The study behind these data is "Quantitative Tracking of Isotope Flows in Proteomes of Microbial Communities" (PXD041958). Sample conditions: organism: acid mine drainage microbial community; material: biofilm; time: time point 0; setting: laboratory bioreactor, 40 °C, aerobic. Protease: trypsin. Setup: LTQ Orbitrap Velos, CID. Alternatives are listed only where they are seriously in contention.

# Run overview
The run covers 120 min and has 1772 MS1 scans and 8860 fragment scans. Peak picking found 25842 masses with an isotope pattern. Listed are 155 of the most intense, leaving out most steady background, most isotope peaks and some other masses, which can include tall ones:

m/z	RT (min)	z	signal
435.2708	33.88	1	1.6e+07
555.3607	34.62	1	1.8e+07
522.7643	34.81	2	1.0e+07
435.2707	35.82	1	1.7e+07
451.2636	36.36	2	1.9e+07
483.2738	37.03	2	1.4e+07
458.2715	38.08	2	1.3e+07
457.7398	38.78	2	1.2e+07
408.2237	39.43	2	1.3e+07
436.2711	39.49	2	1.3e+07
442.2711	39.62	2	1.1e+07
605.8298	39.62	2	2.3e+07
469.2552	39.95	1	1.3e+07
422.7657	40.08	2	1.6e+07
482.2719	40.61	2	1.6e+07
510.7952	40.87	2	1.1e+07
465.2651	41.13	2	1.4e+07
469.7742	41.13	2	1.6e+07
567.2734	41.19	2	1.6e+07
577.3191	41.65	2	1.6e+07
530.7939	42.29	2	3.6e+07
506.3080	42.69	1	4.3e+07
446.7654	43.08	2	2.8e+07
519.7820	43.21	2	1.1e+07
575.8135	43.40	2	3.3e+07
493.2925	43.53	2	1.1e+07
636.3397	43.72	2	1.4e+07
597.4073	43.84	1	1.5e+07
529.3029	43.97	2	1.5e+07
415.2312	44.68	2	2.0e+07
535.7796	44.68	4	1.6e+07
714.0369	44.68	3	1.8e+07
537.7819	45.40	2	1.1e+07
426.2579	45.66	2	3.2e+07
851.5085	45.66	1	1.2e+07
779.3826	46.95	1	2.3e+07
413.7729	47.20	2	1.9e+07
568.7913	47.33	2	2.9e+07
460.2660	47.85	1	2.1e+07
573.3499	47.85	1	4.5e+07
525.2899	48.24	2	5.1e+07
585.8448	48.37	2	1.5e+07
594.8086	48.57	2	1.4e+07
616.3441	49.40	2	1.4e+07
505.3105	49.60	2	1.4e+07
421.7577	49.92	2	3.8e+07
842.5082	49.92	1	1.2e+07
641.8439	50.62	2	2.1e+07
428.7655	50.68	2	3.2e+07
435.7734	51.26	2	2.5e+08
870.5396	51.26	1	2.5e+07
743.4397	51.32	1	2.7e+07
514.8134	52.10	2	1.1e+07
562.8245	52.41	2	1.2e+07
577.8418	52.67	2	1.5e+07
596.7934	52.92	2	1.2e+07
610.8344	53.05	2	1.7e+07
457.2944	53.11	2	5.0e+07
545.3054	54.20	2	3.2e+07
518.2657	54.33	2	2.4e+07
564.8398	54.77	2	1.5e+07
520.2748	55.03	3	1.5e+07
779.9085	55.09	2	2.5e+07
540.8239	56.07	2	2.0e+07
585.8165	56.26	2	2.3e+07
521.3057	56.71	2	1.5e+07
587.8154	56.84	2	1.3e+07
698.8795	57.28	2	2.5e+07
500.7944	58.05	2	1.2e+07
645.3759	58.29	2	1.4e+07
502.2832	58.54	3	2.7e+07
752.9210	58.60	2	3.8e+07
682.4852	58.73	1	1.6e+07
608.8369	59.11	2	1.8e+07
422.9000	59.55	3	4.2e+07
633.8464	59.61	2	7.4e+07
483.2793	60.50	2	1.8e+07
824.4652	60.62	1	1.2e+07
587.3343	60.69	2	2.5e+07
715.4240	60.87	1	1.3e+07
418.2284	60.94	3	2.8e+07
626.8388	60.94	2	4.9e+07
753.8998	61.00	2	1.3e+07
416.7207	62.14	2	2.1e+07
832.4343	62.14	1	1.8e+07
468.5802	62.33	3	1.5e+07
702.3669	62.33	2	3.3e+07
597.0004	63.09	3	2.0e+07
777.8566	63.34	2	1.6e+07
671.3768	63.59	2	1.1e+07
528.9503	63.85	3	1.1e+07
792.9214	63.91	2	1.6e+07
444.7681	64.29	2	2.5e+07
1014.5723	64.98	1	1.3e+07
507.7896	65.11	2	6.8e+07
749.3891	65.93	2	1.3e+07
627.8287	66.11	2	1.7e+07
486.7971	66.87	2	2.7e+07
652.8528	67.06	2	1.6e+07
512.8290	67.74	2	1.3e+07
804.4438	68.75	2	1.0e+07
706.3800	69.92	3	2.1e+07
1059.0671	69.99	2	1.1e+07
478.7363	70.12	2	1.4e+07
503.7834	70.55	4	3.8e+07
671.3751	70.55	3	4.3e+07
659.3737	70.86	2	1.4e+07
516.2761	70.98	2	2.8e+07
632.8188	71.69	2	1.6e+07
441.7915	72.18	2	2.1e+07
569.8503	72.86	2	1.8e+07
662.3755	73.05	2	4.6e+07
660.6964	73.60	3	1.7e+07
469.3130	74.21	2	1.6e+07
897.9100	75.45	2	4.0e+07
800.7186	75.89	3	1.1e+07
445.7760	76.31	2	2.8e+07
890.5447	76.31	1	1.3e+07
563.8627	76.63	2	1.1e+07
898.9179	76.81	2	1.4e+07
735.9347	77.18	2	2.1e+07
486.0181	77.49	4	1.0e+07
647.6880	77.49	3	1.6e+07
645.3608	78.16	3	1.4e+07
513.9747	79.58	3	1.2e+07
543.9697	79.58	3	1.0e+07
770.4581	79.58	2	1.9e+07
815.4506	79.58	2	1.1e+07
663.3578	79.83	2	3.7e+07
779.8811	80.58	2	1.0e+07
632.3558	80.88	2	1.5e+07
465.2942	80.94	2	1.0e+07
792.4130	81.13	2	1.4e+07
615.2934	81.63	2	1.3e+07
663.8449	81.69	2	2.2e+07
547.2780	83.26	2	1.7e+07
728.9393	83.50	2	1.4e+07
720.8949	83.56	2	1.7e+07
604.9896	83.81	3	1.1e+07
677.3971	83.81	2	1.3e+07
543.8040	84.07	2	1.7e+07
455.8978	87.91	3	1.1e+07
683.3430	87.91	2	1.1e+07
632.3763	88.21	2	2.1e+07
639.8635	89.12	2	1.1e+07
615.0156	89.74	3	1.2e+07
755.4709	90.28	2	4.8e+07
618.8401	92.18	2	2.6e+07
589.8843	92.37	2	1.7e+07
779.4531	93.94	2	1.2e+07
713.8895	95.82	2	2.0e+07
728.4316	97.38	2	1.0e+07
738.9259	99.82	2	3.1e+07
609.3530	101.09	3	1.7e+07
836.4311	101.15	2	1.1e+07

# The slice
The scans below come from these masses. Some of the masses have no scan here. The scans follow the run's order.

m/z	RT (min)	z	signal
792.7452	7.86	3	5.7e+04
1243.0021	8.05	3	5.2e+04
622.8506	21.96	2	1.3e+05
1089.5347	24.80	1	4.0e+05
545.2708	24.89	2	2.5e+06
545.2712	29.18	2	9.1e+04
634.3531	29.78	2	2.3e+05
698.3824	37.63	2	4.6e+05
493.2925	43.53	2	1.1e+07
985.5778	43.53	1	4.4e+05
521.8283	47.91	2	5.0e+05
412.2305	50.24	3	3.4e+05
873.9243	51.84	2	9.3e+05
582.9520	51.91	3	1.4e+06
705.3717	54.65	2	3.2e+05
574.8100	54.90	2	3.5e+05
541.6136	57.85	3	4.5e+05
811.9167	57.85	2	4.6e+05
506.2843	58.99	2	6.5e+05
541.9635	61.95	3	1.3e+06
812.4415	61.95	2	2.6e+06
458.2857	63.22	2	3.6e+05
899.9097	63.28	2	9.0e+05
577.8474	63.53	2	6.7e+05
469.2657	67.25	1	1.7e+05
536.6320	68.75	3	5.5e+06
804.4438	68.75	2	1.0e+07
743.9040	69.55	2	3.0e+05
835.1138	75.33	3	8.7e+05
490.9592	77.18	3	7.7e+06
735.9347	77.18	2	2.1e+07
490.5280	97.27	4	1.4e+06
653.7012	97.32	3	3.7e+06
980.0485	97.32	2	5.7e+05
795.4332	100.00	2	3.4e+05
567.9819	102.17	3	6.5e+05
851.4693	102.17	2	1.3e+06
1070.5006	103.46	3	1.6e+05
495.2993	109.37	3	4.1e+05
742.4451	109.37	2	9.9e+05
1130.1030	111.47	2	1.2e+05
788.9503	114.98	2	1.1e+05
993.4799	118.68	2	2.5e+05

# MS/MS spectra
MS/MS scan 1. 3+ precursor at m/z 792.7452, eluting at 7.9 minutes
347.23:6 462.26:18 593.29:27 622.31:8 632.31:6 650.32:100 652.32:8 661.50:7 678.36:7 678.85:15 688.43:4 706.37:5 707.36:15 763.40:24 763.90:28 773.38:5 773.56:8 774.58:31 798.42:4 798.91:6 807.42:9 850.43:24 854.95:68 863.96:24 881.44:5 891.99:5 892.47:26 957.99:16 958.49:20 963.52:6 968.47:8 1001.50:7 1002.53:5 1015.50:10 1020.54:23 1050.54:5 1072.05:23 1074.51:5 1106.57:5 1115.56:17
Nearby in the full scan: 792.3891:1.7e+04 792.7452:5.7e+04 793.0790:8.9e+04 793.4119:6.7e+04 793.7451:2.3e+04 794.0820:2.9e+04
Leading candidate: SLDEIKEALEN[Deamidated]IGLSLGMDLSK
Match probability: 0.80
Fragment ions: 347.23 y3 +LSK, 462.26 y4 +D, 593.29 y5 +M, 650.32 y6 +G, 763.40 y7 +L, 850.43 y8 +S, 963.52 y9 +L, 1020.54 y10 +G, 622.31 b11(2+), 678.85 b12(2+) +I, 707.36 b13(2+) +G, 763.90 b14(2+) +L, 807.42 b15(2+) +S, 863.96 b16(2+) +L, 892.47 b17(2+) +G, 957.99 b18(2+) +M, 1015.50 b19(2+) +D, 1072.05 b20(2+) +L, 1115.56 b21(2+) +S, 632.31 y6-H2O, 1002.53 y10-H2O, 798.42 b15-H2O(2+), 854.95 b16-H2O(2+), 798.91 b15-H2O(2+) iso1, 958.49 b18(2+) iso1

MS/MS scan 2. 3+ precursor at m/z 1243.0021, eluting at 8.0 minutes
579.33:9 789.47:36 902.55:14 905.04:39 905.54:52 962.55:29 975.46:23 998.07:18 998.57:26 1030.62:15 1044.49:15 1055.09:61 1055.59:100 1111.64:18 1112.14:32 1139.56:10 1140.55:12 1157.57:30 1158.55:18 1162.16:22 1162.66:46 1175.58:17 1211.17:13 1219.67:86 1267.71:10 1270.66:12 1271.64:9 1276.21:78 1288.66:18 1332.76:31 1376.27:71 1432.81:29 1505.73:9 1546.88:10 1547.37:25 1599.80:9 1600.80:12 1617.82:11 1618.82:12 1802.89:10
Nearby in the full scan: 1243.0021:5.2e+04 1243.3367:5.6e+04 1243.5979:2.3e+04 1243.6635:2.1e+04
Leading candidate: DSTTTQDLLSLIDTLNADPAIDGILVQLPLPAHVR isolated at M+1
Match probability: 0.90
Fragment ions: 579.33 y5, 789.47 y7 +PL, 902.55 y8 +L, 1030.62 y9 +Q, 905.04 y17(2+), 962.55 y18(2+) +D, 998.07 y19(2+) +A, 1055.09 y20(2+) +N, 1111.64 y21(2+) +L, 1162.16 y22(2+) +T, 1219.67 y23(2+) +D, 1276.21 y24(2+) +I, 1332.76 y25(2+) +L, 1376.27 y26(2+) +S, 1432.81 y27(2+) +L, 1546.88 y29(2+) +DL, 975.46 b9, 1175.58 b11 +SL, 1288.66 b12 +I, 1617.82 b15 +DTL, 1802.89 b17 +NA, 1211.17 y23-NH3(2+), 1267.71 y24-NH3(2+), 1044.49 b10-H2O, 1157.57 b11-H2O, 1158.55 b11-NH3, 1270.66 b12-H2O, 1271.64 b12-NH3, 1599.80 b15-H2O, 1600.80 b15-NH3, 905.54 y17(2+) iso1, 998.57 y19(2+) iso1, 1055.59 y20(2+) iso1, 1112.14 y21(2+) iso1, 1162.66 y22(2+) iso1, 1547.37 y29(2+) iso1, 1618.82 b15 iso1

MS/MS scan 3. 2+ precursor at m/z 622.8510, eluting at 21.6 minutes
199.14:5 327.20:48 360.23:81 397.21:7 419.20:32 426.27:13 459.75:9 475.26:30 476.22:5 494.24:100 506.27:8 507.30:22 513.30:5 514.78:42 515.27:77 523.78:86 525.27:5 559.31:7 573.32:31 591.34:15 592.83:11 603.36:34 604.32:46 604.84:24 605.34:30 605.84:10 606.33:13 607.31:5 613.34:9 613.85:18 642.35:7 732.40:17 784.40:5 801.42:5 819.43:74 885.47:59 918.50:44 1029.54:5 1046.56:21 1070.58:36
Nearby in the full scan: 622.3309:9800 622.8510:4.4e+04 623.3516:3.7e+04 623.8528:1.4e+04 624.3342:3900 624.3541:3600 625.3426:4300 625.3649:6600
Leading candidate: VVQVSEKDGKR
Match probability: 0.99
Fragment ions: 360.23 y3 +GKR, 475.26 y4 +D, 603.36 y5 +K, 732.40 y6 +E, 819.43 y7 +S, 918.50 y8 +V, 459.75 y8(2+), 1046.56 y9 +Q, 523.78 y9(2+), 573.32 y10(2+) +V, 199.14 b2 +VV, 327.20 b3 +Q, 426.27 b4 +V, 513.30 b5 +S, 642.35 b6 +E, 885.47 b8 +KD, 1070.58 b10 +GK, 801.42 y7-H2O, 514.78 y9-H2O(2+), 515.27 y9-NH3(2+), 613.85 precursor-H2O(2+)

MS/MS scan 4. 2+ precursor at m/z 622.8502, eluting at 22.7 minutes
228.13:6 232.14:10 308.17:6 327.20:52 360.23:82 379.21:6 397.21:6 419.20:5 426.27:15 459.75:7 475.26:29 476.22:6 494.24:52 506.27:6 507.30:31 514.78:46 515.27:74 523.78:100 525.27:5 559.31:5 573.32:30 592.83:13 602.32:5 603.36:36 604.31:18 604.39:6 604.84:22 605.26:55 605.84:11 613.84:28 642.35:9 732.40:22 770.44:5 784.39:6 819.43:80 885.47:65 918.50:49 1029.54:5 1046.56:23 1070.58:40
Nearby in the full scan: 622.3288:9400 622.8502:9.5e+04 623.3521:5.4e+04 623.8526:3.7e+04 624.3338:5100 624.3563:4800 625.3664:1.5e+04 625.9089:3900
The same precursor as scan 3. Shared peaks include scan 3's y5, y6, y7, y8, y8(2+), y9, y9(2+) and y10(2+).
Leading candidate: VVQVSEKDGKR
Match probability: 0.99
Fragment ions: 360.23 y3 +GKR, 475.26 y4 +D, 603.36 y5 +K, 732.40 y6 +E, 819.43 y7 +S, 918.50 y8 +V, 459.75 y8(2+), 1046.56 y9 +Q, 523.78 y9(2+), 573.32 y10(2+) +V, 327.20 b3 +VVQ, 426.27 b4 +V, 642.35 b6 +SE, 770.44 b7 +K, 885.47 b8 +D, 1070.58 b10 +GK, 1029.54 y9-NH3, 514.78 y9-H2O(2+), 515.27 y9-NH3(2+), 613.84 precursor-H2O(2+), 228.13 VQ internal

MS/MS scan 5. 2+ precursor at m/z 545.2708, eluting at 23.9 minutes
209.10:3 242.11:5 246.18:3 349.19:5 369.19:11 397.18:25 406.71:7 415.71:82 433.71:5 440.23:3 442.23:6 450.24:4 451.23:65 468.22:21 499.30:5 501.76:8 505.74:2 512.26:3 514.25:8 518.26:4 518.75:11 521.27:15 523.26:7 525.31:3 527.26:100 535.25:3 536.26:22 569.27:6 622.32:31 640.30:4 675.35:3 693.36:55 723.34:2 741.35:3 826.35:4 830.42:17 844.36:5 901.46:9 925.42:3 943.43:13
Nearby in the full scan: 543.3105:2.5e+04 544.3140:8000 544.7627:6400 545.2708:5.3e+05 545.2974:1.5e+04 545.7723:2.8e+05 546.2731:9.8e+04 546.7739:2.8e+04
Leading candidate: STAHATATCVK
Match probability: 0.99
Fragment ions: 246.18 y2 +VK, 349.19 y3 +C, 622.32 y6 +TAT, 693.36 y7 +A, 830.42 y8 +H, 415.71 y8(2+), 901.46 y9 +A, 451.23 y9(2+), 501.76 y10(2+) +T, 397.18 b4, 468.22 b5 +A, 569.27 b6 +T, 640.30 b7 +A, 741.35 b8 +T, 844.36 b9 +C, 943.43 b10 +V, 675.35 y7-H2O, 406.71 y8-H2O(2+), 442.23 y9-H2O(2+), 242.11 b3-H2O, 723.34 b8-H2O, 826.35 b9-H2O, 925.42 b10-H2O, 369.19 a4, 440.23 a5, 536.26 precursor-H2O(2+), 209.10 AH internal

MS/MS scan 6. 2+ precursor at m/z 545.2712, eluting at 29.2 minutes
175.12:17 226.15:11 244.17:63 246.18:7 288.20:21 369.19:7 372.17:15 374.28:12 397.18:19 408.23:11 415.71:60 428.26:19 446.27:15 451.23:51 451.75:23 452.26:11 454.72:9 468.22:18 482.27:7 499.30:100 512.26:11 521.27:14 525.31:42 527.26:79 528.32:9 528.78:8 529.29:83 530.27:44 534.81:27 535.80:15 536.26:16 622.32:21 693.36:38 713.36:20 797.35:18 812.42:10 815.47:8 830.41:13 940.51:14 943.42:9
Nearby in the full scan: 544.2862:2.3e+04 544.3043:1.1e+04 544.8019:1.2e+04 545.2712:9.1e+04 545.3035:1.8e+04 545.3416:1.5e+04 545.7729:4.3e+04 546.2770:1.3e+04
Same precursor as scan 5, but 5 min later. Recurring here: that scan's b5, b10, y2, y6, y7, y8, y8(2+) and y9(2+).
Leading candidate: STAHATATCVK
Match probability: 0.99
Fragment ions: 246.18 y2 +VK, 622.32 y6, 693.36 y7 +A, 830.41 y8 +H, 415.71 y8(2+), 451.23 y9(2+) +A, 397.18 b4, 468.22 b5 +A, 943.42 b10, 369.19 a4

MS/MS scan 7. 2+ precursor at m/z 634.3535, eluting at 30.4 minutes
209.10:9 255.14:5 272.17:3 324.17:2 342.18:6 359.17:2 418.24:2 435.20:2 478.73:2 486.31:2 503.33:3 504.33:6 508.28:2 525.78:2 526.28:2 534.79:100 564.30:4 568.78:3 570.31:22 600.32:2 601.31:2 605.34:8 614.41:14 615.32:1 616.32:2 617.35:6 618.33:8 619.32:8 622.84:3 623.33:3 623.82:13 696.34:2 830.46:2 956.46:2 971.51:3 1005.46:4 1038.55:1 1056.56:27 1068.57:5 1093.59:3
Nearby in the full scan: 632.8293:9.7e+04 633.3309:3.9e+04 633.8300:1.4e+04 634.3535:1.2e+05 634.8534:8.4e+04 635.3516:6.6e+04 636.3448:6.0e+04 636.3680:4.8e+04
Leading candidate: KAPPEVVEKDR
Match probability: 0.65
Fragment ions: 418.24 y3 +KDR, 971.51 y8, 1068.57 y9 +P, 534.79 y9(2+), 570.31 y10(2+) +A, 1093.59 b10, 525.78 y9-H2O(2+), 526.28 y9-H2O(2+) iso1

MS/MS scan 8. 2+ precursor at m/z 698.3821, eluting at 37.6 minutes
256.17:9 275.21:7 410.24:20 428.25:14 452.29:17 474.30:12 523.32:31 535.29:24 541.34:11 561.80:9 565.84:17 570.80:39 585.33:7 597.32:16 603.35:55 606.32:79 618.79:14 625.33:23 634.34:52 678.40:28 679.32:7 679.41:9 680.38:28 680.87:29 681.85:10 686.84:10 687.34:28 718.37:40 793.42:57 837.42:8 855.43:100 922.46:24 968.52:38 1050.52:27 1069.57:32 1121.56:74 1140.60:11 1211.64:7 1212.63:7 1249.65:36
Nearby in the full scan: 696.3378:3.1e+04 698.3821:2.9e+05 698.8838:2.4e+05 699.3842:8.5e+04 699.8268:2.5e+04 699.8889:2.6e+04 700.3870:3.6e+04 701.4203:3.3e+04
Leading candidate: ALAATLHDEQAKK
Match probability: 0.99
Fragment ions: 275.21 y2 +KK, 474.30 y4 +QA, 603.35 y5 +E, 718.37 y6 +D, 855.43 y7 +H, 968.52 y8 +L, 1069.57 y9 +T, 535.29 y9(2+), 1140.60 y10 +A, 570.80 y10(2+), 1211.64 y11 +A, 606.32 y11(2+), 256.17 b3 +ALA, 428.25 b5 +AT, 541.34 b6 +L, 793.42 b8 +HD, 922.46 b9 +E, 1050.52 b10 +Q, 1121.56 b11 +A, 1249.65 b12 +K, 625.33 b12(2+), 585.33 y5-H2O, 837.42 y7-H2O, 561.80 y10-H2O(2+), 597.32 y11-H2O(2+), 410.24 b5-H2O, 523.32 b6-H2O, 1212.63 y11 iso1

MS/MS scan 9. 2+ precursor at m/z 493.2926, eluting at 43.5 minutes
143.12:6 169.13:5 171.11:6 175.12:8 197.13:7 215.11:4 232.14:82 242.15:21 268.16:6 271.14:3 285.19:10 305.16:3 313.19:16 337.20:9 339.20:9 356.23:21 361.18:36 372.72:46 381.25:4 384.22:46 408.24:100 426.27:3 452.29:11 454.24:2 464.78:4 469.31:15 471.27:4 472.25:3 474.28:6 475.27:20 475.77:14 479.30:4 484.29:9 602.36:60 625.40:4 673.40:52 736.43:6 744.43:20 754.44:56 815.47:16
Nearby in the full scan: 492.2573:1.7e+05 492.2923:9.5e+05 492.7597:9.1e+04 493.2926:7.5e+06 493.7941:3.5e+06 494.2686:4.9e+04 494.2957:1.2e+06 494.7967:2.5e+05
Leading candidate: GLAAAIKQ[Deamidated]GR
Match probability: 0.99
Fragment ions: 175.12 y1 +R, 232.14 y2 +G, 361.18 y3 +Q[Deamidated], 602.36 y5 +IK, 673.40 y6 +A, 337.20 y6(2+), 744.43 y7 +A, 372.72 y7(2+), 815.47 y8 +A, 408.24 y8(2+), 464.78 y9(2+) +L, 171.11 b2 +GL, 242.15 b3 +A, 313.19 b4 +A, 384.22 b5 +A, 625.40 b7 +IK, 754.44 b8 +Q[Deamidated], 215.11 y2-NH3, 471.27 y4-H2O, 472.25 y4-NH3, 479.30 b6-H2O, 736.43 b8-H2O, 143.12 a2, 285.19 a4, 356.23 a5, 484.29 precursor-H2O(2+)

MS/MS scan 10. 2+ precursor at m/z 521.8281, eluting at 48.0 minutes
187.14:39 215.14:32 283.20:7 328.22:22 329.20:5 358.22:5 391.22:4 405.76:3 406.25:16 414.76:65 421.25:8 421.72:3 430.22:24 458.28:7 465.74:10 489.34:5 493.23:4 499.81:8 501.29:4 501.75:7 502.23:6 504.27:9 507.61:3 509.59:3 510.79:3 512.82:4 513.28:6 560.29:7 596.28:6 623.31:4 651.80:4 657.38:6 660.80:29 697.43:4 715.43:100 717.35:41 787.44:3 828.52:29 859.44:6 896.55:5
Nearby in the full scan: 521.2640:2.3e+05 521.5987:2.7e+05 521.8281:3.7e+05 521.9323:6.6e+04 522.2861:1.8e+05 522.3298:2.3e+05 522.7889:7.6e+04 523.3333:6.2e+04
Leading candidate: TLLPEKTIK
Match probability: 0.95
Fragment ions: 489.34 y4, 715.43 y6 +PE, 358.22 y6(2+), 828.52 y7 +L, 414.76 y7(2+), 215.14 b2 +TL, 328.22 b3 +L, 896.55 b8, 697.43 y6-H2O, 405.76 y7-H2O(2+), 406.25 y7-NH3(2+), 187.14 a2, 512.82 precursor-H2O(2+)

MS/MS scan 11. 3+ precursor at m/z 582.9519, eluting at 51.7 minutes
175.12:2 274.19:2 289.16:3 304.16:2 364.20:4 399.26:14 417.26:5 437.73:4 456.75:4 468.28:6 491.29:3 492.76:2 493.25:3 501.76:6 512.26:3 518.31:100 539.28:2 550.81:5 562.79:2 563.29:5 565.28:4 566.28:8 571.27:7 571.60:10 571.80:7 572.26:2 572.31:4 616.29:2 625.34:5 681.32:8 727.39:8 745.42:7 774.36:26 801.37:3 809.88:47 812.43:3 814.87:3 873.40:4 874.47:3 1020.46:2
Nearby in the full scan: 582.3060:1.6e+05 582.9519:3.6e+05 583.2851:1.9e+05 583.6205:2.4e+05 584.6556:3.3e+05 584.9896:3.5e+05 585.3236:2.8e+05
Leading candidate: KAGETEEQFFYKNR
Match probability: 0.99
Fragment ions: 175.12 y1 +R, 289.16 y2 +N, 417.26 y3 +K, 727.39 y5 +FY, 364.20 y5(2+), 437.73 y6(2+) +F, 501.76 y7(2+) +Q, 566.28 y8(2+) +E, 681.32 y10(2+) +TE, 774.36 y12(2+) +GE, 809.88 y13(2+) +A, 616.29 b6, 873.40 b8 +EQ, 1020.46 b9 +F, 563.29 y4-NH3, 493.25 y7-NH3(2+), 801.37 y13-NH3(2+)

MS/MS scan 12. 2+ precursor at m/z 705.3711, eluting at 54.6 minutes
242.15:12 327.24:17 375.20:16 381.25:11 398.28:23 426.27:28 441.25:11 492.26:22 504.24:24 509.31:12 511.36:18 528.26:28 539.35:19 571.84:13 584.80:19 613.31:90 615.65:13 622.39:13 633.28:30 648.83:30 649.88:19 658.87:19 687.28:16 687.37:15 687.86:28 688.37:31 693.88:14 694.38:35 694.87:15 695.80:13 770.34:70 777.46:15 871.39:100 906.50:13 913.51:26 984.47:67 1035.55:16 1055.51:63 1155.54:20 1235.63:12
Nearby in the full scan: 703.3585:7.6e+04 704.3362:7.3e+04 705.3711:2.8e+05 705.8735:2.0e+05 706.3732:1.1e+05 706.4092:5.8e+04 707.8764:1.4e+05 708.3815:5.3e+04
Leading candidate: LAGLALTHEEAER
Match probability: 0.99
Fragment ions: 375.20 y3 +AER, 504.24 y4 +E, 633.28 y5 +E, 770.34 y6 +H, 871.39 y7 +T, 984.47 y8 +L, 1055.51 y9 +A, 528.26 y9(2+), 584.80 y10(2+) +L, 613.31 y11(2+) +G, 648.83 y12(2+) +A, 242.15 b3 +LAG, 426.27 b5 +LA, 539.35 b6 +L, 777.46 b8 +TH, 906.50 b9 +E, 1035.55 b10 +E, 1235.63 b12 +AE, 622.39 b7-H2O, 398.28 a5, 511.36 a6

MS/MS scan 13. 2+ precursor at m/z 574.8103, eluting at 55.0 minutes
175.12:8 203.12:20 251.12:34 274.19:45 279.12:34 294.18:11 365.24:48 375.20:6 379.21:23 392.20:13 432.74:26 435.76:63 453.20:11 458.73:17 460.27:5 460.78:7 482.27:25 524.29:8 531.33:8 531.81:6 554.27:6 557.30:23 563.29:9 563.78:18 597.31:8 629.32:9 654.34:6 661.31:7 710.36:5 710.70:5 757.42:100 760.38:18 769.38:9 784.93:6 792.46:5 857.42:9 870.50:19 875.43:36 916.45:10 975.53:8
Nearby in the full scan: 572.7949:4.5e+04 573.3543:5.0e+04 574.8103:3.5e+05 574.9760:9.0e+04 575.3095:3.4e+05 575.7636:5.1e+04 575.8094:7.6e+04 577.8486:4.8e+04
Leading candidate: FMLPEKEVR
Match probability: 0.99
Fragment ions: 175.12 y1 +R, 274.19 y2 +V, 531.33 y4 +KE, 757.42 y6 +PE, 379.21 y6(2+), 870.50 y7 +L, 435.76 y7(2+), 279.12 b2 +FM, 392.20 b3 +L, 875.43 b7, 857.42 b7-H2O, 251.12 a2

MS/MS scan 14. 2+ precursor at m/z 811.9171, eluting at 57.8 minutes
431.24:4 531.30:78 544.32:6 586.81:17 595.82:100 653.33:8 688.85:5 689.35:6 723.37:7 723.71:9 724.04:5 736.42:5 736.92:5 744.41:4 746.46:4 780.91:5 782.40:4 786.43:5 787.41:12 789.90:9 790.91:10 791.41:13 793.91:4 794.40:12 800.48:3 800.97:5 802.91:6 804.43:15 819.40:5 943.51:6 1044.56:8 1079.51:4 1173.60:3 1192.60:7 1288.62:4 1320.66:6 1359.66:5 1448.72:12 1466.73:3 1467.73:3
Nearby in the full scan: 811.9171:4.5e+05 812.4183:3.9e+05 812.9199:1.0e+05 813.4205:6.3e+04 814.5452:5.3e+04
Leading candidate: VFADETRPYLQGAR
Match probability: 0.99
Fragment ions: 431.24 y4, 544.32 y5 +L, 804.43 y7 +PY, 531.30 y9(2+) +TR, 595.82 y10(2+) +E, 653.33 y11(2+) +D, 688.85 y12(2+) +A, 819.40 b7, 1079.51 b9 +PY, 1192.60 b10 +L, 1320.66 b11 +Q, 689.35 b12(2+) +G, 1448.72 b13 +A, 787.41 y7-NH3, 943.51 y8-NH3, 1044.56 y9-NH3, 1173.60 y10-NH3, 586.81 y10-H2O(2+), 1288.62 y11-NH3, 1359.66 b12-H2O, 791.41 a7, 802.91 precursor-H2O(2+)

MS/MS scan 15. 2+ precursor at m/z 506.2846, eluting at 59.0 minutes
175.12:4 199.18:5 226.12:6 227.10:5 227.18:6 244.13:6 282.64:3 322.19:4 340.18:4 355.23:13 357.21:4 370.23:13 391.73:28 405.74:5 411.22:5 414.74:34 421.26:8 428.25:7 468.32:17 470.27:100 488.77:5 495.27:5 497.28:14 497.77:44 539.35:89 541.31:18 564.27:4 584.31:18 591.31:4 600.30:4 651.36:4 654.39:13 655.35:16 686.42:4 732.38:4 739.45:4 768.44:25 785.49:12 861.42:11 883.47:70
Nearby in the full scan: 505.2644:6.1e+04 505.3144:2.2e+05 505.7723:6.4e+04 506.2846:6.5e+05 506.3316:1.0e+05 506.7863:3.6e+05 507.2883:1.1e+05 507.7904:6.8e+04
Leading candidate: KN[Deamidated]LAYVFR
Match probability: 0.99
Fragment ions: 175.12 y1 +R, 322.19 y2 +F, 421.26 y3 +V, 584.31 y4 +Y, 655.35 y5 +A, 768.44 y6 +L, 883.47 y7 +N[Deamidated], 244.13 b2 +KN[Deamidated], 357.21 b3 +L, 428.25 b4 +A, 591.31 b5 +Y, 226.12 b2-H2O, 227.10 b2-NH3, 340.18 b3-NH3, 411.22 b4-NH3, 497.28 precursor-H2O(2+), 497.77 precursor-NH3(2+)

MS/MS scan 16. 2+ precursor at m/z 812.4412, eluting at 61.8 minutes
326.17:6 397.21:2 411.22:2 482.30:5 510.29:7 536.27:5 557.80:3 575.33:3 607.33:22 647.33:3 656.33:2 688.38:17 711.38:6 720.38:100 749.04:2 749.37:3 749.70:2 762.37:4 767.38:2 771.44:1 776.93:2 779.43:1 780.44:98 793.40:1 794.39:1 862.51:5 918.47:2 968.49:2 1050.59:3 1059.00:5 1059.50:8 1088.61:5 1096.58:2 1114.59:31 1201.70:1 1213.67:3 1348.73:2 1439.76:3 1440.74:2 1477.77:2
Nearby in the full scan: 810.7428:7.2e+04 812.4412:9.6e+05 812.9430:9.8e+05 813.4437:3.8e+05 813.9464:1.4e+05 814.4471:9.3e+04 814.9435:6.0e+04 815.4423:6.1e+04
Leading candidate: ALPQ[Deamidated]VPVRPELM[Oxidation]EK
Match probability: 0.95
Fragment ions: 536.27 y4, 762.37 y6 +PE, 918.47 y7 +R, 1114.59 y9 +PV, 557.80 y9(2+), 1213.67 y10 +V, 1439.76 y12 +PQ[Deamidated], 720.38 y12(2+), 776.93 y13(2+) +L, 411.22 b4, 510.29 b5 +V, 862.51 b8 +PVR, 1088.61 b10 +PE, 1201.70 b11 +L, 1348.73 b12 +M[Oxidation], 1477.77 b13 +E, 1050.59 y9-CH4SO, 1096.58 y9-H2O, 688.38 y12-CH4SO(2+), 711.38 y12-H2O(2+), 482.30 a5, 780.44 precursor-CH4SO(2+), 326.17 PQ[Deamidated]V internal

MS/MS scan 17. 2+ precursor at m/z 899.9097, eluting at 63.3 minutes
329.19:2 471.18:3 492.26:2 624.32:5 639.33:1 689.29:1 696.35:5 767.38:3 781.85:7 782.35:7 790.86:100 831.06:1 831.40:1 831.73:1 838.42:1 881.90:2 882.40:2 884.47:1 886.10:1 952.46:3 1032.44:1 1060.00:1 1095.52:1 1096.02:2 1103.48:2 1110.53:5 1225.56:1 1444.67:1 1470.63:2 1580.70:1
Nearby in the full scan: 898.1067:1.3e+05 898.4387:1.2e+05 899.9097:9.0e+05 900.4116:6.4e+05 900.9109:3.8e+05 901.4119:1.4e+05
Leading candidate: AFPGSNDGTGGAAGFYGPR
Match probability: 0.99
Fragment ions: 329.19 y3 +GPR, 492.26 y4 +Y, 639.33 y5 +F, 696.35 y6 +G, 767.38 y7 +A, 838.42 y8 +A, 952.46 y10 +GG, 1110.53 y12 +GT, 1225.56 y13 +D, 1580.70 y17, 790.86 y17(2+), 689.29 b7, 1032.44 b12, 1103.48 b13 +A, 1470.63 b16 +GFY, 781.85 y17-H2O(2+), 782.35 y17-NH3(2+), 471.18 PGSND internal

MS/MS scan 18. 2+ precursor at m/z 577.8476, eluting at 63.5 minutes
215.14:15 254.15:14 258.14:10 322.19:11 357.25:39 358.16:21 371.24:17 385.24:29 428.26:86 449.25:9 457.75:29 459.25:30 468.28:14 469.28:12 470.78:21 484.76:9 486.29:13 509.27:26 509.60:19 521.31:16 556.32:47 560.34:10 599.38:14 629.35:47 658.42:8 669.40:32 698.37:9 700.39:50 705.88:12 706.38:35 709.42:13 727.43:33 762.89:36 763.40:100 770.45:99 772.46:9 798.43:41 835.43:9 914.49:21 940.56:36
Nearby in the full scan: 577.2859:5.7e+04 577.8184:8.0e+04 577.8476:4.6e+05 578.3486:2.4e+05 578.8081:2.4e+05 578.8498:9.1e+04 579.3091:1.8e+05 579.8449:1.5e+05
Leading candidate: LTGITLQGPVR
Match probability: 0.99
Fragment ions: 371.24 y3 +PVR, 428.26 y4 +G, 556.32 y5 +Q, 669.40 y6 +L, 770.45 y7 +T, 940.56 y9 +GI, 470.78 y9(2+), 521.31 y10(2+) +T, 215.14 b2 +LT, 385.24 b4 +GI, 486.29 b5 +T, 599.38 b6 +L, 727.43 b7 +Q, 254.15 b3-H2O, 468.28 b5-H2O, 709.42 b7-H2O, 357.25 a4

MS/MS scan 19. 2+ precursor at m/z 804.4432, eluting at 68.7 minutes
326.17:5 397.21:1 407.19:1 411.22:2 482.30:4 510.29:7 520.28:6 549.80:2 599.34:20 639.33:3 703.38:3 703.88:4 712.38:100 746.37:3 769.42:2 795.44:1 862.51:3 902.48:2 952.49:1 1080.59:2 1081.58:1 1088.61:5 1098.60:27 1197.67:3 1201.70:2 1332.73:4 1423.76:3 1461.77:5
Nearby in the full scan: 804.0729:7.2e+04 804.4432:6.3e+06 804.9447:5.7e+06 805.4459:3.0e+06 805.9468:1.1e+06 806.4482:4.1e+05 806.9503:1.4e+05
Relative to scan 16, this peptide measures about 16.00 Da lighter. The peaks in common include that scan's b4, b5, b8, b10 and b11. Shifted by that mass: scan 16's b12 to 1332.73, b13 to 1461.77, y4 to 520.28, y6 to 746.37, y7 to 902.48.
Leading candidate: ALPQ[Deamidated]VPVRPELMEK
Match probability: 0.98
Fragment ions: 407.19 y3 +MEK, 520.28 y4 +L, 746.37 y6 +PE, 902.48 y7 +R, 1098.60 y9 +PV, 549.80 y9(2+), 1197.67 y10 +V, 599.34 y10(2+), 1423.76 y12 +PQ[Deamidated], 712.38 y12(2+), 411.22 b4, 510.29 b5 +V, 862.51 b8 +PVR, 1088.61 b10 +PE, 1201.70 b11 +L, 1332.73 b12 +M, 1461.77 b13 +E, 1080.59 y9-H2O, 1081.58 y9-NH3, 703.38 y12-H2O(2+), 482.30 a5, 795.44 precursor-H2O(2+), 326.17 PQ[Deamidated]V internal, 703.88 y12-H2O(2+) iso1

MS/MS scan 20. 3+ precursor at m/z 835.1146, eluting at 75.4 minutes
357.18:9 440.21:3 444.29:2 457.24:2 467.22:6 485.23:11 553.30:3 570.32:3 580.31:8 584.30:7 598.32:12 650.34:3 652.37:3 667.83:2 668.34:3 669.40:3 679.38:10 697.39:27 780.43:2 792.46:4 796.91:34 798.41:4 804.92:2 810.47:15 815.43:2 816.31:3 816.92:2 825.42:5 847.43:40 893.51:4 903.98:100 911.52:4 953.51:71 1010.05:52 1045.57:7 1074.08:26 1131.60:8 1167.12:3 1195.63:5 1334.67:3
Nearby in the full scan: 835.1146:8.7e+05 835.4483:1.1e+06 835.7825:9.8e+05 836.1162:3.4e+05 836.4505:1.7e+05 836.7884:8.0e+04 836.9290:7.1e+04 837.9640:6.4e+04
Leading candidate: IGADGALVITPYYNRPTQEGLVR
Match probability: 0.99
Fragment ions: 444.29 y4, 796.91 y13(2+), 847.43 y14(2+) +T, 903.98 y15(2+) +I, 953.51 y16(2+) +V, 1010.05 y17(2+) +L, 1045.57 y18(2+) +A, 1074.08 y19(2+) +G, 1131.60 y20(2+) +D, 1167.12 y21(2+) +A, 1195.63 y22(2+) +G, 357.18 b4, 485.23 b6 +GA, 598.32 b7 +L, 697.39 b8 +V, 810.47 b9 +I, 911.52 b10 +T, 467.22 b6-H2O, 580.31 b7-H2O, 679.38 b8-H2O, 792.46 b9-H2O, 893.51 b10-H2O, 457.24 a6, 570.32 a7, 669.40 a8

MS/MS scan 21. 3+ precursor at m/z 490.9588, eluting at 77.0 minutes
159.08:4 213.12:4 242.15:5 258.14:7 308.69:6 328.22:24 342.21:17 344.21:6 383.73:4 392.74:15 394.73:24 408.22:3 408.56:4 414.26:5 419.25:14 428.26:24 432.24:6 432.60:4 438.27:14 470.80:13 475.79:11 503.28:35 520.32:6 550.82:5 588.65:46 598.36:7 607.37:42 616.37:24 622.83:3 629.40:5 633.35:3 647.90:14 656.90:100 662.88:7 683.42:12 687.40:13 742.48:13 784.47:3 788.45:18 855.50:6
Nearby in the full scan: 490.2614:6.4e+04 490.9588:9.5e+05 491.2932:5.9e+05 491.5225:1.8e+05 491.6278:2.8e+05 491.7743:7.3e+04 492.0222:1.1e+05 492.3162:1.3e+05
Leading candidate: SAVLRGVTALADAVK
Match probability: 0.99
Fragment ions: 503.28 y5, 616.37 y6 +L, 308.69 y6(2+), 687.40 y7 +A, 344.21 y7(2+), 788.45 y8 +T, 394.73 y8(2+), 550.82 y11(2+) +RGV, 607.37 y12(2+) +L, 656.90 y13(2+) +V, 438.27 y13(3+), 159.08 b2 +SA, 258.14 b3 +V, 683.42 b7, 342.21 b7(2+), 784.47 b8 +T, 392.74 b8(2+), 855.50 b9 +A, 428.26 b9(2+), 520.32 b11(2+) +LA, 662.88 b14(2+) +DAV, 598.36 y6-H2O, 647.90 y13-H2O(2+), 383.73 b8-H2O(2+), 419.25 b9-H2O(2+), 475.79 b10-H2O(2+)

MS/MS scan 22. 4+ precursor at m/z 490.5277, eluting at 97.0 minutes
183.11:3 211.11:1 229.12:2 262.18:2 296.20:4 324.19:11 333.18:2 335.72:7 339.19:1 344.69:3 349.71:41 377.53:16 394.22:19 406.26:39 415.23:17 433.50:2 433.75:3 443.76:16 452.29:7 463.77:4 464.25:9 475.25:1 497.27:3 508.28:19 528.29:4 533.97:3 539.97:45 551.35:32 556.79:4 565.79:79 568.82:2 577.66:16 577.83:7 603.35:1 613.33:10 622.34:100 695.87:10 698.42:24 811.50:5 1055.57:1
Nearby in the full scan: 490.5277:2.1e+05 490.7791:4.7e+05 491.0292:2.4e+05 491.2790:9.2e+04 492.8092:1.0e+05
Leading candidate: EVIKVFLDEVVAEANRK
Match probability: 0.99
Fragment ions: 344.69 y6(2+), 394.22 y7(2+) +V, 443.76 y8(2+) +V, 508.28 y9(2+) +E, 339.19 y9(3+), 565.79 y10(2+) +D, 377.53 y10(3+), 622.34 y11(2+) +L, 415.23 y11(3+), 695.87 y12(2+) +F, 464.25 y12(3+), 497.27 y13(3+) +V, 539.97 y14(3+) +K, 577.66 y15(3+) +I, 433.50 y15(4+), 229.12 b2 +EV, 556.79 y10-H2O(2+), 613.33 y11-H2O(2+), 211.11 b2-H2O, 324.19 b3-H2O, 452.29 b4-H2O, 551.35 b5-H2O, 698.42 b6-H2O, 349.71 b6-H2O(2+), 811.50 b7-H2O, 406.26 b7-H2O(2+), 463.77 b8-H2O(2+), 1055.57 b9-H2O, 528.29 b9-H2O(2+), 577.83 b10-H2O(2+), 475.25 VFLD internal, 433.75 y15(4+) iso1

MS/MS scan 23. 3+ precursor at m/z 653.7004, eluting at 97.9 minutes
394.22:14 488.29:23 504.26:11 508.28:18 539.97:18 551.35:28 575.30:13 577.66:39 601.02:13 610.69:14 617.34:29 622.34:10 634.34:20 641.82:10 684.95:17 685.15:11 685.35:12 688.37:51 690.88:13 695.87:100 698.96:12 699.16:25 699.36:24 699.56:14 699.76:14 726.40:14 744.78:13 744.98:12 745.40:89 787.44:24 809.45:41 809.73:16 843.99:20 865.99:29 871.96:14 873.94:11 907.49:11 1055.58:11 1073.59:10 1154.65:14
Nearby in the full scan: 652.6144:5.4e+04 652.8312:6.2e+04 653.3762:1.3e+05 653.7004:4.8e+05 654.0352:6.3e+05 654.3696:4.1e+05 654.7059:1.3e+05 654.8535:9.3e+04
The same neutral mass as scan 22, at another charge. The peaks in common include that scan's y7(2+), y9(2+), y11(2+), y12(2+), y14(3+) and y15(3+).
Leading candidate: EVIKVFLDEVVAEANRK
Match probability: 0.99
Fragment ions: 488.29 y4, 617.34 y5 +E, 688.37 y6 +A, 787.44 y7 +V, 394.22 y7(2+), 508.28 y9(2+) +EV, 622.34 y11(2+) +LD, 695.87 y12(2+) +F, 745.40 y13(2+) +V, 809.45 y14(2+) +K, 539.97 y14(3+), 865.99 y15(2+) +I, 577.66 y15(3+), 610.69 y16(3+) +V, 1073.59 b9, 551.35 b5-H2O, 1055.58 b9-H2O, 1154.65 b10-H2O

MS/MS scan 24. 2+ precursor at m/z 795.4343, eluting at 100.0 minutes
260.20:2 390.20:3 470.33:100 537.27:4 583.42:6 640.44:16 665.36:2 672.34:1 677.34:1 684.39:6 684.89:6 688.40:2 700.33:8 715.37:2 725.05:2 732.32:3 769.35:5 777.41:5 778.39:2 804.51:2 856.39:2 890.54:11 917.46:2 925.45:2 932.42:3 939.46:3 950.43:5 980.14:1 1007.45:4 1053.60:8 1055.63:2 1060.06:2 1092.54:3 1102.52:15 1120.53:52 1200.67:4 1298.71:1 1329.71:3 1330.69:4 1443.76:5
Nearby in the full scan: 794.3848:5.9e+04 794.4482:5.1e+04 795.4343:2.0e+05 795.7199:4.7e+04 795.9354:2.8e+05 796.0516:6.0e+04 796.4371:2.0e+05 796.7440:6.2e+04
Leading candidate: LFEFYSYGIPIIK
Match probability: 0.99
Fragment ions: 260.20 y2 +IK, 470.33 y4 +PI, 583.42 y5 +I, 640.44 y6 +G, 890.54 y8 +SY, 1053.60 y9 +Y, 1200.67 y10 +F, 1329.71 y11 +E, 665.36 y11(2+), 390.20 b3 +LFE, 537.27 b4 +F, 700.33 b5 +Y, 950.43 b7 +SY, 1007.45 b8 +G, 1120.53 b9 +I, 1443.76 b12 +PII, 769.35 b6-H2O, 932.42 b7-H2O, 1102.52 b9-H2O, 672.34 a5, 1092.54 a9

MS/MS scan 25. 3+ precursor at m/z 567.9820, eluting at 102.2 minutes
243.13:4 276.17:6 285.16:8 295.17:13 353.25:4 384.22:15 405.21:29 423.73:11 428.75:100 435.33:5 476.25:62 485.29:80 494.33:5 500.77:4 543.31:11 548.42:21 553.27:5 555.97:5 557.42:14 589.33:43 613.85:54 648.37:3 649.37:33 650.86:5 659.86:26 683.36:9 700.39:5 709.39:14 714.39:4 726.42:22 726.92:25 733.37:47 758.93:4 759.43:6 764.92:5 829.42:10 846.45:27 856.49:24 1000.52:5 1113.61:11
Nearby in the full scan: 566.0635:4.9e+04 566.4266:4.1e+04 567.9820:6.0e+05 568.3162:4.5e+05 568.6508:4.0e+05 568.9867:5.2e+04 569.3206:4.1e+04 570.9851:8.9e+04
Leading candidate: ANVVWYLPGILAETR
Match probability: 0.99
Fragment ions: 276.17 y2 +TR, 405.21 y3 +E, 476.25 y4 +A, 589.33 y5 +L, 295.17 y5(2+), 759.43 y7 +GI, 856.49 y8 +P, 428.75 y8(2+), 485.29 y9(2+) +L, 659.86 y11(2+) +WY, 709.39 y12(2+) +V, 758.93 y13(2+) +V, 285.16 b3 +ANV, 384.22 b4 +V, 733.37 b6 +WY, 846.45 b7 +L, 1000.52 b9 +PG, 1113.61 b10 +I, 650.86 y11-H2O(2+), 700.39 y12-H2O(2+), 553.27 b5-NH3, 829.42 b7-NH3

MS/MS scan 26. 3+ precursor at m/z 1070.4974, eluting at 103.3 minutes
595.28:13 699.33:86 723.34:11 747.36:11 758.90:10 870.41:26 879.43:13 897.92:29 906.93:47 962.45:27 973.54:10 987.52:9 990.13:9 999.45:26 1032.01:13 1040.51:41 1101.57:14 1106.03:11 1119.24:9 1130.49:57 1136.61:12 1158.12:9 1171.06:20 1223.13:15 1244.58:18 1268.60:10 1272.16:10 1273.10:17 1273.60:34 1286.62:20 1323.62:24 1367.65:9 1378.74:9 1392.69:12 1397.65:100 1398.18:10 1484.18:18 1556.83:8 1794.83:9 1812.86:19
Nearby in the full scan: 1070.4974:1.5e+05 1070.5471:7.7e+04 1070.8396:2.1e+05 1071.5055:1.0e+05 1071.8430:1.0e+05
Leading candidate: EISSFTGFNFRPSDNLPGIMEFQSDFAR
Match probability: 0.90
Fragment ions: 595.28 y5, 723.34 y6 +Q, 870.41 y7 +F, 999.45 y8 +E, 1397.65 y12, 699.33 y12(2+), 962.45 y17(2+), 1171.06 y20(2+) +NFR, 1244.58 y21(2+) +F, 1273.10 y22(2+) +G, 1323.62 y23(2+) +T, 1484.18 y26(2+) +SSF, 1286.62 b11, 1812.86 b16, 906.93 b16(2+), 1040.51 b19(2+) +PGI, 1106.03 b20(2+) +M, 747.36 y13-NH3(2+), 1268.60 b11-H2O, 1794.83 b16-H2O, 897.92 b16-H2O(2+), 1273.60 y22(2+) iso1

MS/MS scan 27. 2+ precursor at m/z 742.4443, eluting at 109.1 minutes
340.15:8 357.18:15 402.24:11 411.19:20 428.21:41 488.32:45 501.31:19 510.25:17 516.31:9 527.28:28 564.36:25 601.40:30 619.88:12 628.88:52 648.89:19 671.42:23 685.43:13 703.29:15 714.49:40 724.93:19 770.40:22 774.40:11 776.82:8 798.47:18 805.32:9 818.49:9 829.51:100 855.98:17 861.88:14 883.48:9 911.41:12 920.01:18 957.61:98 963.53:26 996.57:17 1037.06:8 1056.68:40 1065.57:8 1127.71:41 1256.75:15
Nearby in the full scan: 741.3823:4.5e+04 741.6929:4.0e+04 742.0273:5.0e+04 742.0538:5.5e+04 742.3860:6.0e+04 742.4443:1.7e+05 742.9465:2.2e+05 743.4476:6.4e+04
Leading candidate: NLEAVKDILSLLR
Match probability: 0.99
Fragment ions: 488.32 y4, 601.40 y5 +L, 714.49 y6 +I, 829.51 y7 +D, 957.61 y8 +K, 1056.68 y9 +V, 1127.71 y10 +A, 564.36 y10(2+), 1256.75 y11 +E, 628.88 y11(2+), 685.43 y12(2+) +L, 357.18 b3 +NLE, 428.21 b4 +A, 527.28 b5 +V, 770.40 b7 +KD, 883.48 b8 +I, 996.57 b9 +L, 619.88 y11-H2O(2+), 340.15 b3-NH3, 411.19 b4-NH3, 510.25 b5-NH3

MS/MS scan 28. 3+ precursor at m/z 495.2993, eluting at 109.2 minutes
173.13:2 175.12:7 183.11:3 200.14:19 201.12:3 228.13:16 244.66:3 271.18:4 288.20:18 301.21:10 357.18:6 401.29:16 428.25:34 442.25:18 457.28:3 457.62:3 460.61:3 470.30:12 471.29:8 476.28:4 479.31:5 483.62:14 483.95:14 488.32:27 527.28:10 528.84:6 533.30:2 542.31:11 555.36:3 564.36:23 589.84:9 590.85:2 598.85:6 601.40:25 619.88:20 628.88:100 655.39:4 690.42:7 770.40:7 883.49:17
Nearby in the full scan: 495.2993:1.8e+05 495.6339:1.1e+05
Same neutral mass as scan 27, at another charge and at about the same time. Shared peaks include that scan's b3, b5, b7, b8, y4, y5, y10(2+) and y11(2+).
Leading candidate: NLEAVKDILSLLR
Match probability: 0.90
Close rivals: NLEAVKEVLSLLR (0.10)
Fragment ions (best match): 175.12 y1 +R, 288.20 y2 +L, 401.29 y3 +L, 488.32 y4 +S, 244.66 y4(2+), 601.40 y5 +L, 301.21 y5(2+), 479.31 y8(2+) +KDI, 528.84 y9(2+) +V, 564.36 y10(2+) +A, 628.88 y11(2+) +E, 457.28 y12(3+) +L, 228.13 b2 +NL, 357.18 b3 +E, 527.28 b5 +AV, 770.40 b7 +KD, 883.49 b8 +I, 442.25 b8(2+), 542.31 b10(2+) +LS, 598.85 b11(2+) +L, 271.18 y2-NH3, 471.29 y4-NH3, 555.36 y10-H2O(2+), 619.88 y11-H2O(2+), 533.30 b10-H2O(2+), 589.84 b11-H2O(2+), 200.14 a2, 173.13 LS-CO internal, 183.11 LS-H2O internal, 201.12 LS internal, 428.25 EAVK internal, 470.30 KDIL internal, 457.62 y12(3+) iso1

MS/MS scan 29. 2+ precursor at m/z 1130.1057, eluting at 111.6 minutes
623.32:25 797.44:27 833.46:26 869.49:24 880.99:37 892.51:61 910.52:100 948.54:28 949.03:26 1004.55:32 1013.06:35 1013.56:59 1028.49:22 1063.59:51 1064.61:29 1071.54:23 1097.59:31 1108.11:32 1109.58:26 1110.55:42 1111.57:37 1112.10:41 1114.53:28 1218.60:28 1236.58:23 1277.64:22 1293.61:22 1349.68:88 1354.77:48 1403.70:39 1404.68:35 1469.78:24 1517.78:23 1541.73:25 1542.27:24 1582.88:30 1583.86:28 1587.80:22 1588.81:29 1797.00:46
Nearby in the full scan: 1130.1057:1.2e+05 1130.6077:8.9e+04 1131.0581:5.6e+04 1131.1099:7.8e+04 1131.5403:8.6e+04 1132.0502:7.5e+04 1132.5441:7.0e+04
Leading candidate: EKPITIDLPTFVDLTIVETD
Match probability: 0.90
Fragment ions: 1349.68 y12, 797.44 b7, 910.52 b8 +L, 1354.77 b12, 1469.78 b13 +D, 1582.88 b14 +L, 1797.00 b16 +TI, 948.54 b17(2+) +V, 1013.06 b18(2+) +E, 1063.59 b19(2+) +T, 892.51 b8-H2O, 833.46 b15-H2O(2+), 1004.55 b18-NH3(2+), 1013.56 b18(2+) iso1

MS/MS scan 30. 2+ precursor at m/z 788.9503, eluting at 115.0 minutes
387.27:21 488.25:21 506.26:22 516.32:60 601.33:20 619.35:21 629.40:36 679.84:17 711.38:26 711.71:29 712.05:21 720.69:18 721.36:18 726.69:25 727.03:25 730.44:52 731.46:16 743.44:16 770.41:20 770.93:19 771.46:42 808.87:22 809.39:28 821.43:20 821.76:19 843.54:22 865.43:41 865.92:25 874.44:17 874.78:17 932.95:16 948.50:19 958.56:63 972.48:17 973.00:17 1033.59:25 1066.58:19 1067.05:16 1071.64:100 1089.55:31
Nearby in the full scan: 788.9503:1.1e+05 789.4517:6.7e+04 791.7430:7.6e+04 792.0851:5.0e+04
Leading candidate: FTSGILDLTLELVR
Match probability: 0.99
Fragment ions: 387.27 y3 +LVR, 516.32 y4 +E, 629.40 y5 +L, 730.44 y6 +T, 843.54 y7 +L, 958.56 y8 +D, 1071.64 y9 +L, 506.26 b5, 619.35 b6 +L, 948.50 b9 +DLT, 488.25 b5-H2O, 601.33 b6-H2O

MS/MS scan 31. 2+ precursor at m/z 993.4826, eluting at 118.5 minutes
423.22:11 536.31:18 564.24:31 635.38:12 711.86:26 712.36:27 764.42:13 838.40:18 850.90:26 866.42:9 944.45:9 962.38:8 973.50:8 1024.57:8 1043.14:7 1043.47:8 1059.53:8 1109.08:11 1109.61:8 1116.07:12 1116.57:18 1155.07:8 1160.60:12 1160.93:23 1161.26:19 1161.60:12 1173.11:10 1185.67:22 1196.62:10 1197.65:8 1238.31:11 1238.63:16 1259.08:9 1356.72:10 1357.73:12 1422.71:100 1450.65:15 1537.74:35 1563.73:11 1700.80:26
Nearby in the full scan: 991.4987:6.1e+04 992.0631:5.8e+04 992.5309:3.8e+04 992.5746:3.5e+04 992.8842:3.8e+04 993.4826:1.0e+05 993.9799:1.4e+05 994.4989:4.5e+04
Leading candidate: VWYDPEGDFLEVLFEK
Match probability: 0.99
Fragment ions: 423.22 y3 +FEK, 536.31 y4 +L, 635.38 y5 +V, 764.42 y6 +E, 1024.57 y8 +FL, 1196.62 y10 +GD, 1422.71 y12 +PE, 711.86 y12(2+), 1537.74 y13 +D, 1700.80 y14 +Y, 850.90 y14(2+), 564.24 b4, 962.38 b8, 1450.65 b12, 1563.73 b13 +L, 712.36 y12(2+) iso1

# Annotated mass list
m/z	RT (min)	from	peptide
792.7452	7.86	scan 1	SLDEIKEALEN[Deamidated]IGLSLGMDLSK (uncertain)
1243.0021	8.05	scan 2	DSTTTQDLLSLIDTLNADPAIDGILVQLPLPAHVR isolated at M+1
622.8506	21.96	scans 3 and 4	VVQVSEKDGKR
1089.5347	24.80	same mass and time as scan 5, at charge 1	STAHATATCVK
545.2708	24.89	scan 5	STAHATATCVK
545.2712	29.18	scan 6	STAHATATCVK
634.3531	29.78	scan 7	KAPPEVVEKDR (uncertain)
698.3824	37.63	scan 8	ALAATLHDEQAKK
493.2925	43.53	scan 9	GLAAAIKQ[Deamidated]GR
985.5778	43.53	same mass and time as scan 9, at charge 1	GLAAAIKQ[Deamidated]GR
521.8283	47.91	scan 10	TLLPEKTIK
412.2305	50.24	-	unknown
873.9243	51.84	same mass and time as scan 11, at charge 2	KAGETEEQFFYKNR
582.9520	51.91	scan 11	KAGETEEQFFYKNR
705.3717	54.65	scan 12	LAGLALTHEEAER
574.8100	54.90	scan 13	FMLPEKEVR
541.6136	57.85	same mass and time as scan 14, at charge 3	VFADETRPYLQGAR
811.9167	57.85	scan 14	VFADETRPYLQGAR
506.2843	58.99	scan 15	KN[Deamidated]LAYVFR
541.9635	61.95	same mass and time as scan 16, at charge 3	ALPQ[Deamidated]VPVRPELM[Oxidation]EK
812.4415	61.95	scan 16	ALPQ[Deamidated]VPVRPELM[Oxidation]EK
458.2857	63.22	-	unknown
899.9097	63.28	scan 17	AFPGSNDGTGGAAGFYGPR
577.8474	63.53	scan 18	LTGITLQGPVR
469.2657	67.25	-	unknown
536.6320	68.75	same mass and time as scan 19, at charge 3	ALPQ[Deamidated]VPVRPELMEK
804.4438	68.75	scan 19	ALPQ[Deamidated]VPVRPELMEK
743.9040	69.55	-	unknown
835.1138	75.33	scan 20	IGADGALVITPYYNRPTQEGLVR
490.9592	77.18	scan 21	SAVLRGVTALADAVK
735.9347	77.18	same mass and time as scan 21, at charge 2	SAVLRGVTALADAVK
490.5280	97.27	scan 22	EVIKVFLDEVVAEANRK
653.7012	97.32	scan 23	EVIKVFLDEVVAEANRK
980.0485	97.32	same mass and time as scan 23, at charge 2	EVIKVFLDEVVAEANRK
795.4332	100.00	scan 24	LFEFYSYGIPIIK
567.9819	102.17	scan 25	ANVVWYLPGILAETR
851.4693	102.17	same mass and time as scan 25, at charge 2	ANVVWYLPGILAETR
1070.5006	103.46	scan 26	EISSFTGFNFRPSDNLPGIMEFQSDFAR
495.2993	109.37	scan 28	NLEAVKDILSLLR
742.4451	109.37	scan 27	NLEAVKDILSLLR
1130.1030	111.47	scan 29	EKPITIDLPTFVDLTIVETD
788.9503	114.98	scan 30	FTSGILDLTLELVR
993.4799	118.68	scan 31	VWYDPEGDFLEVLFEK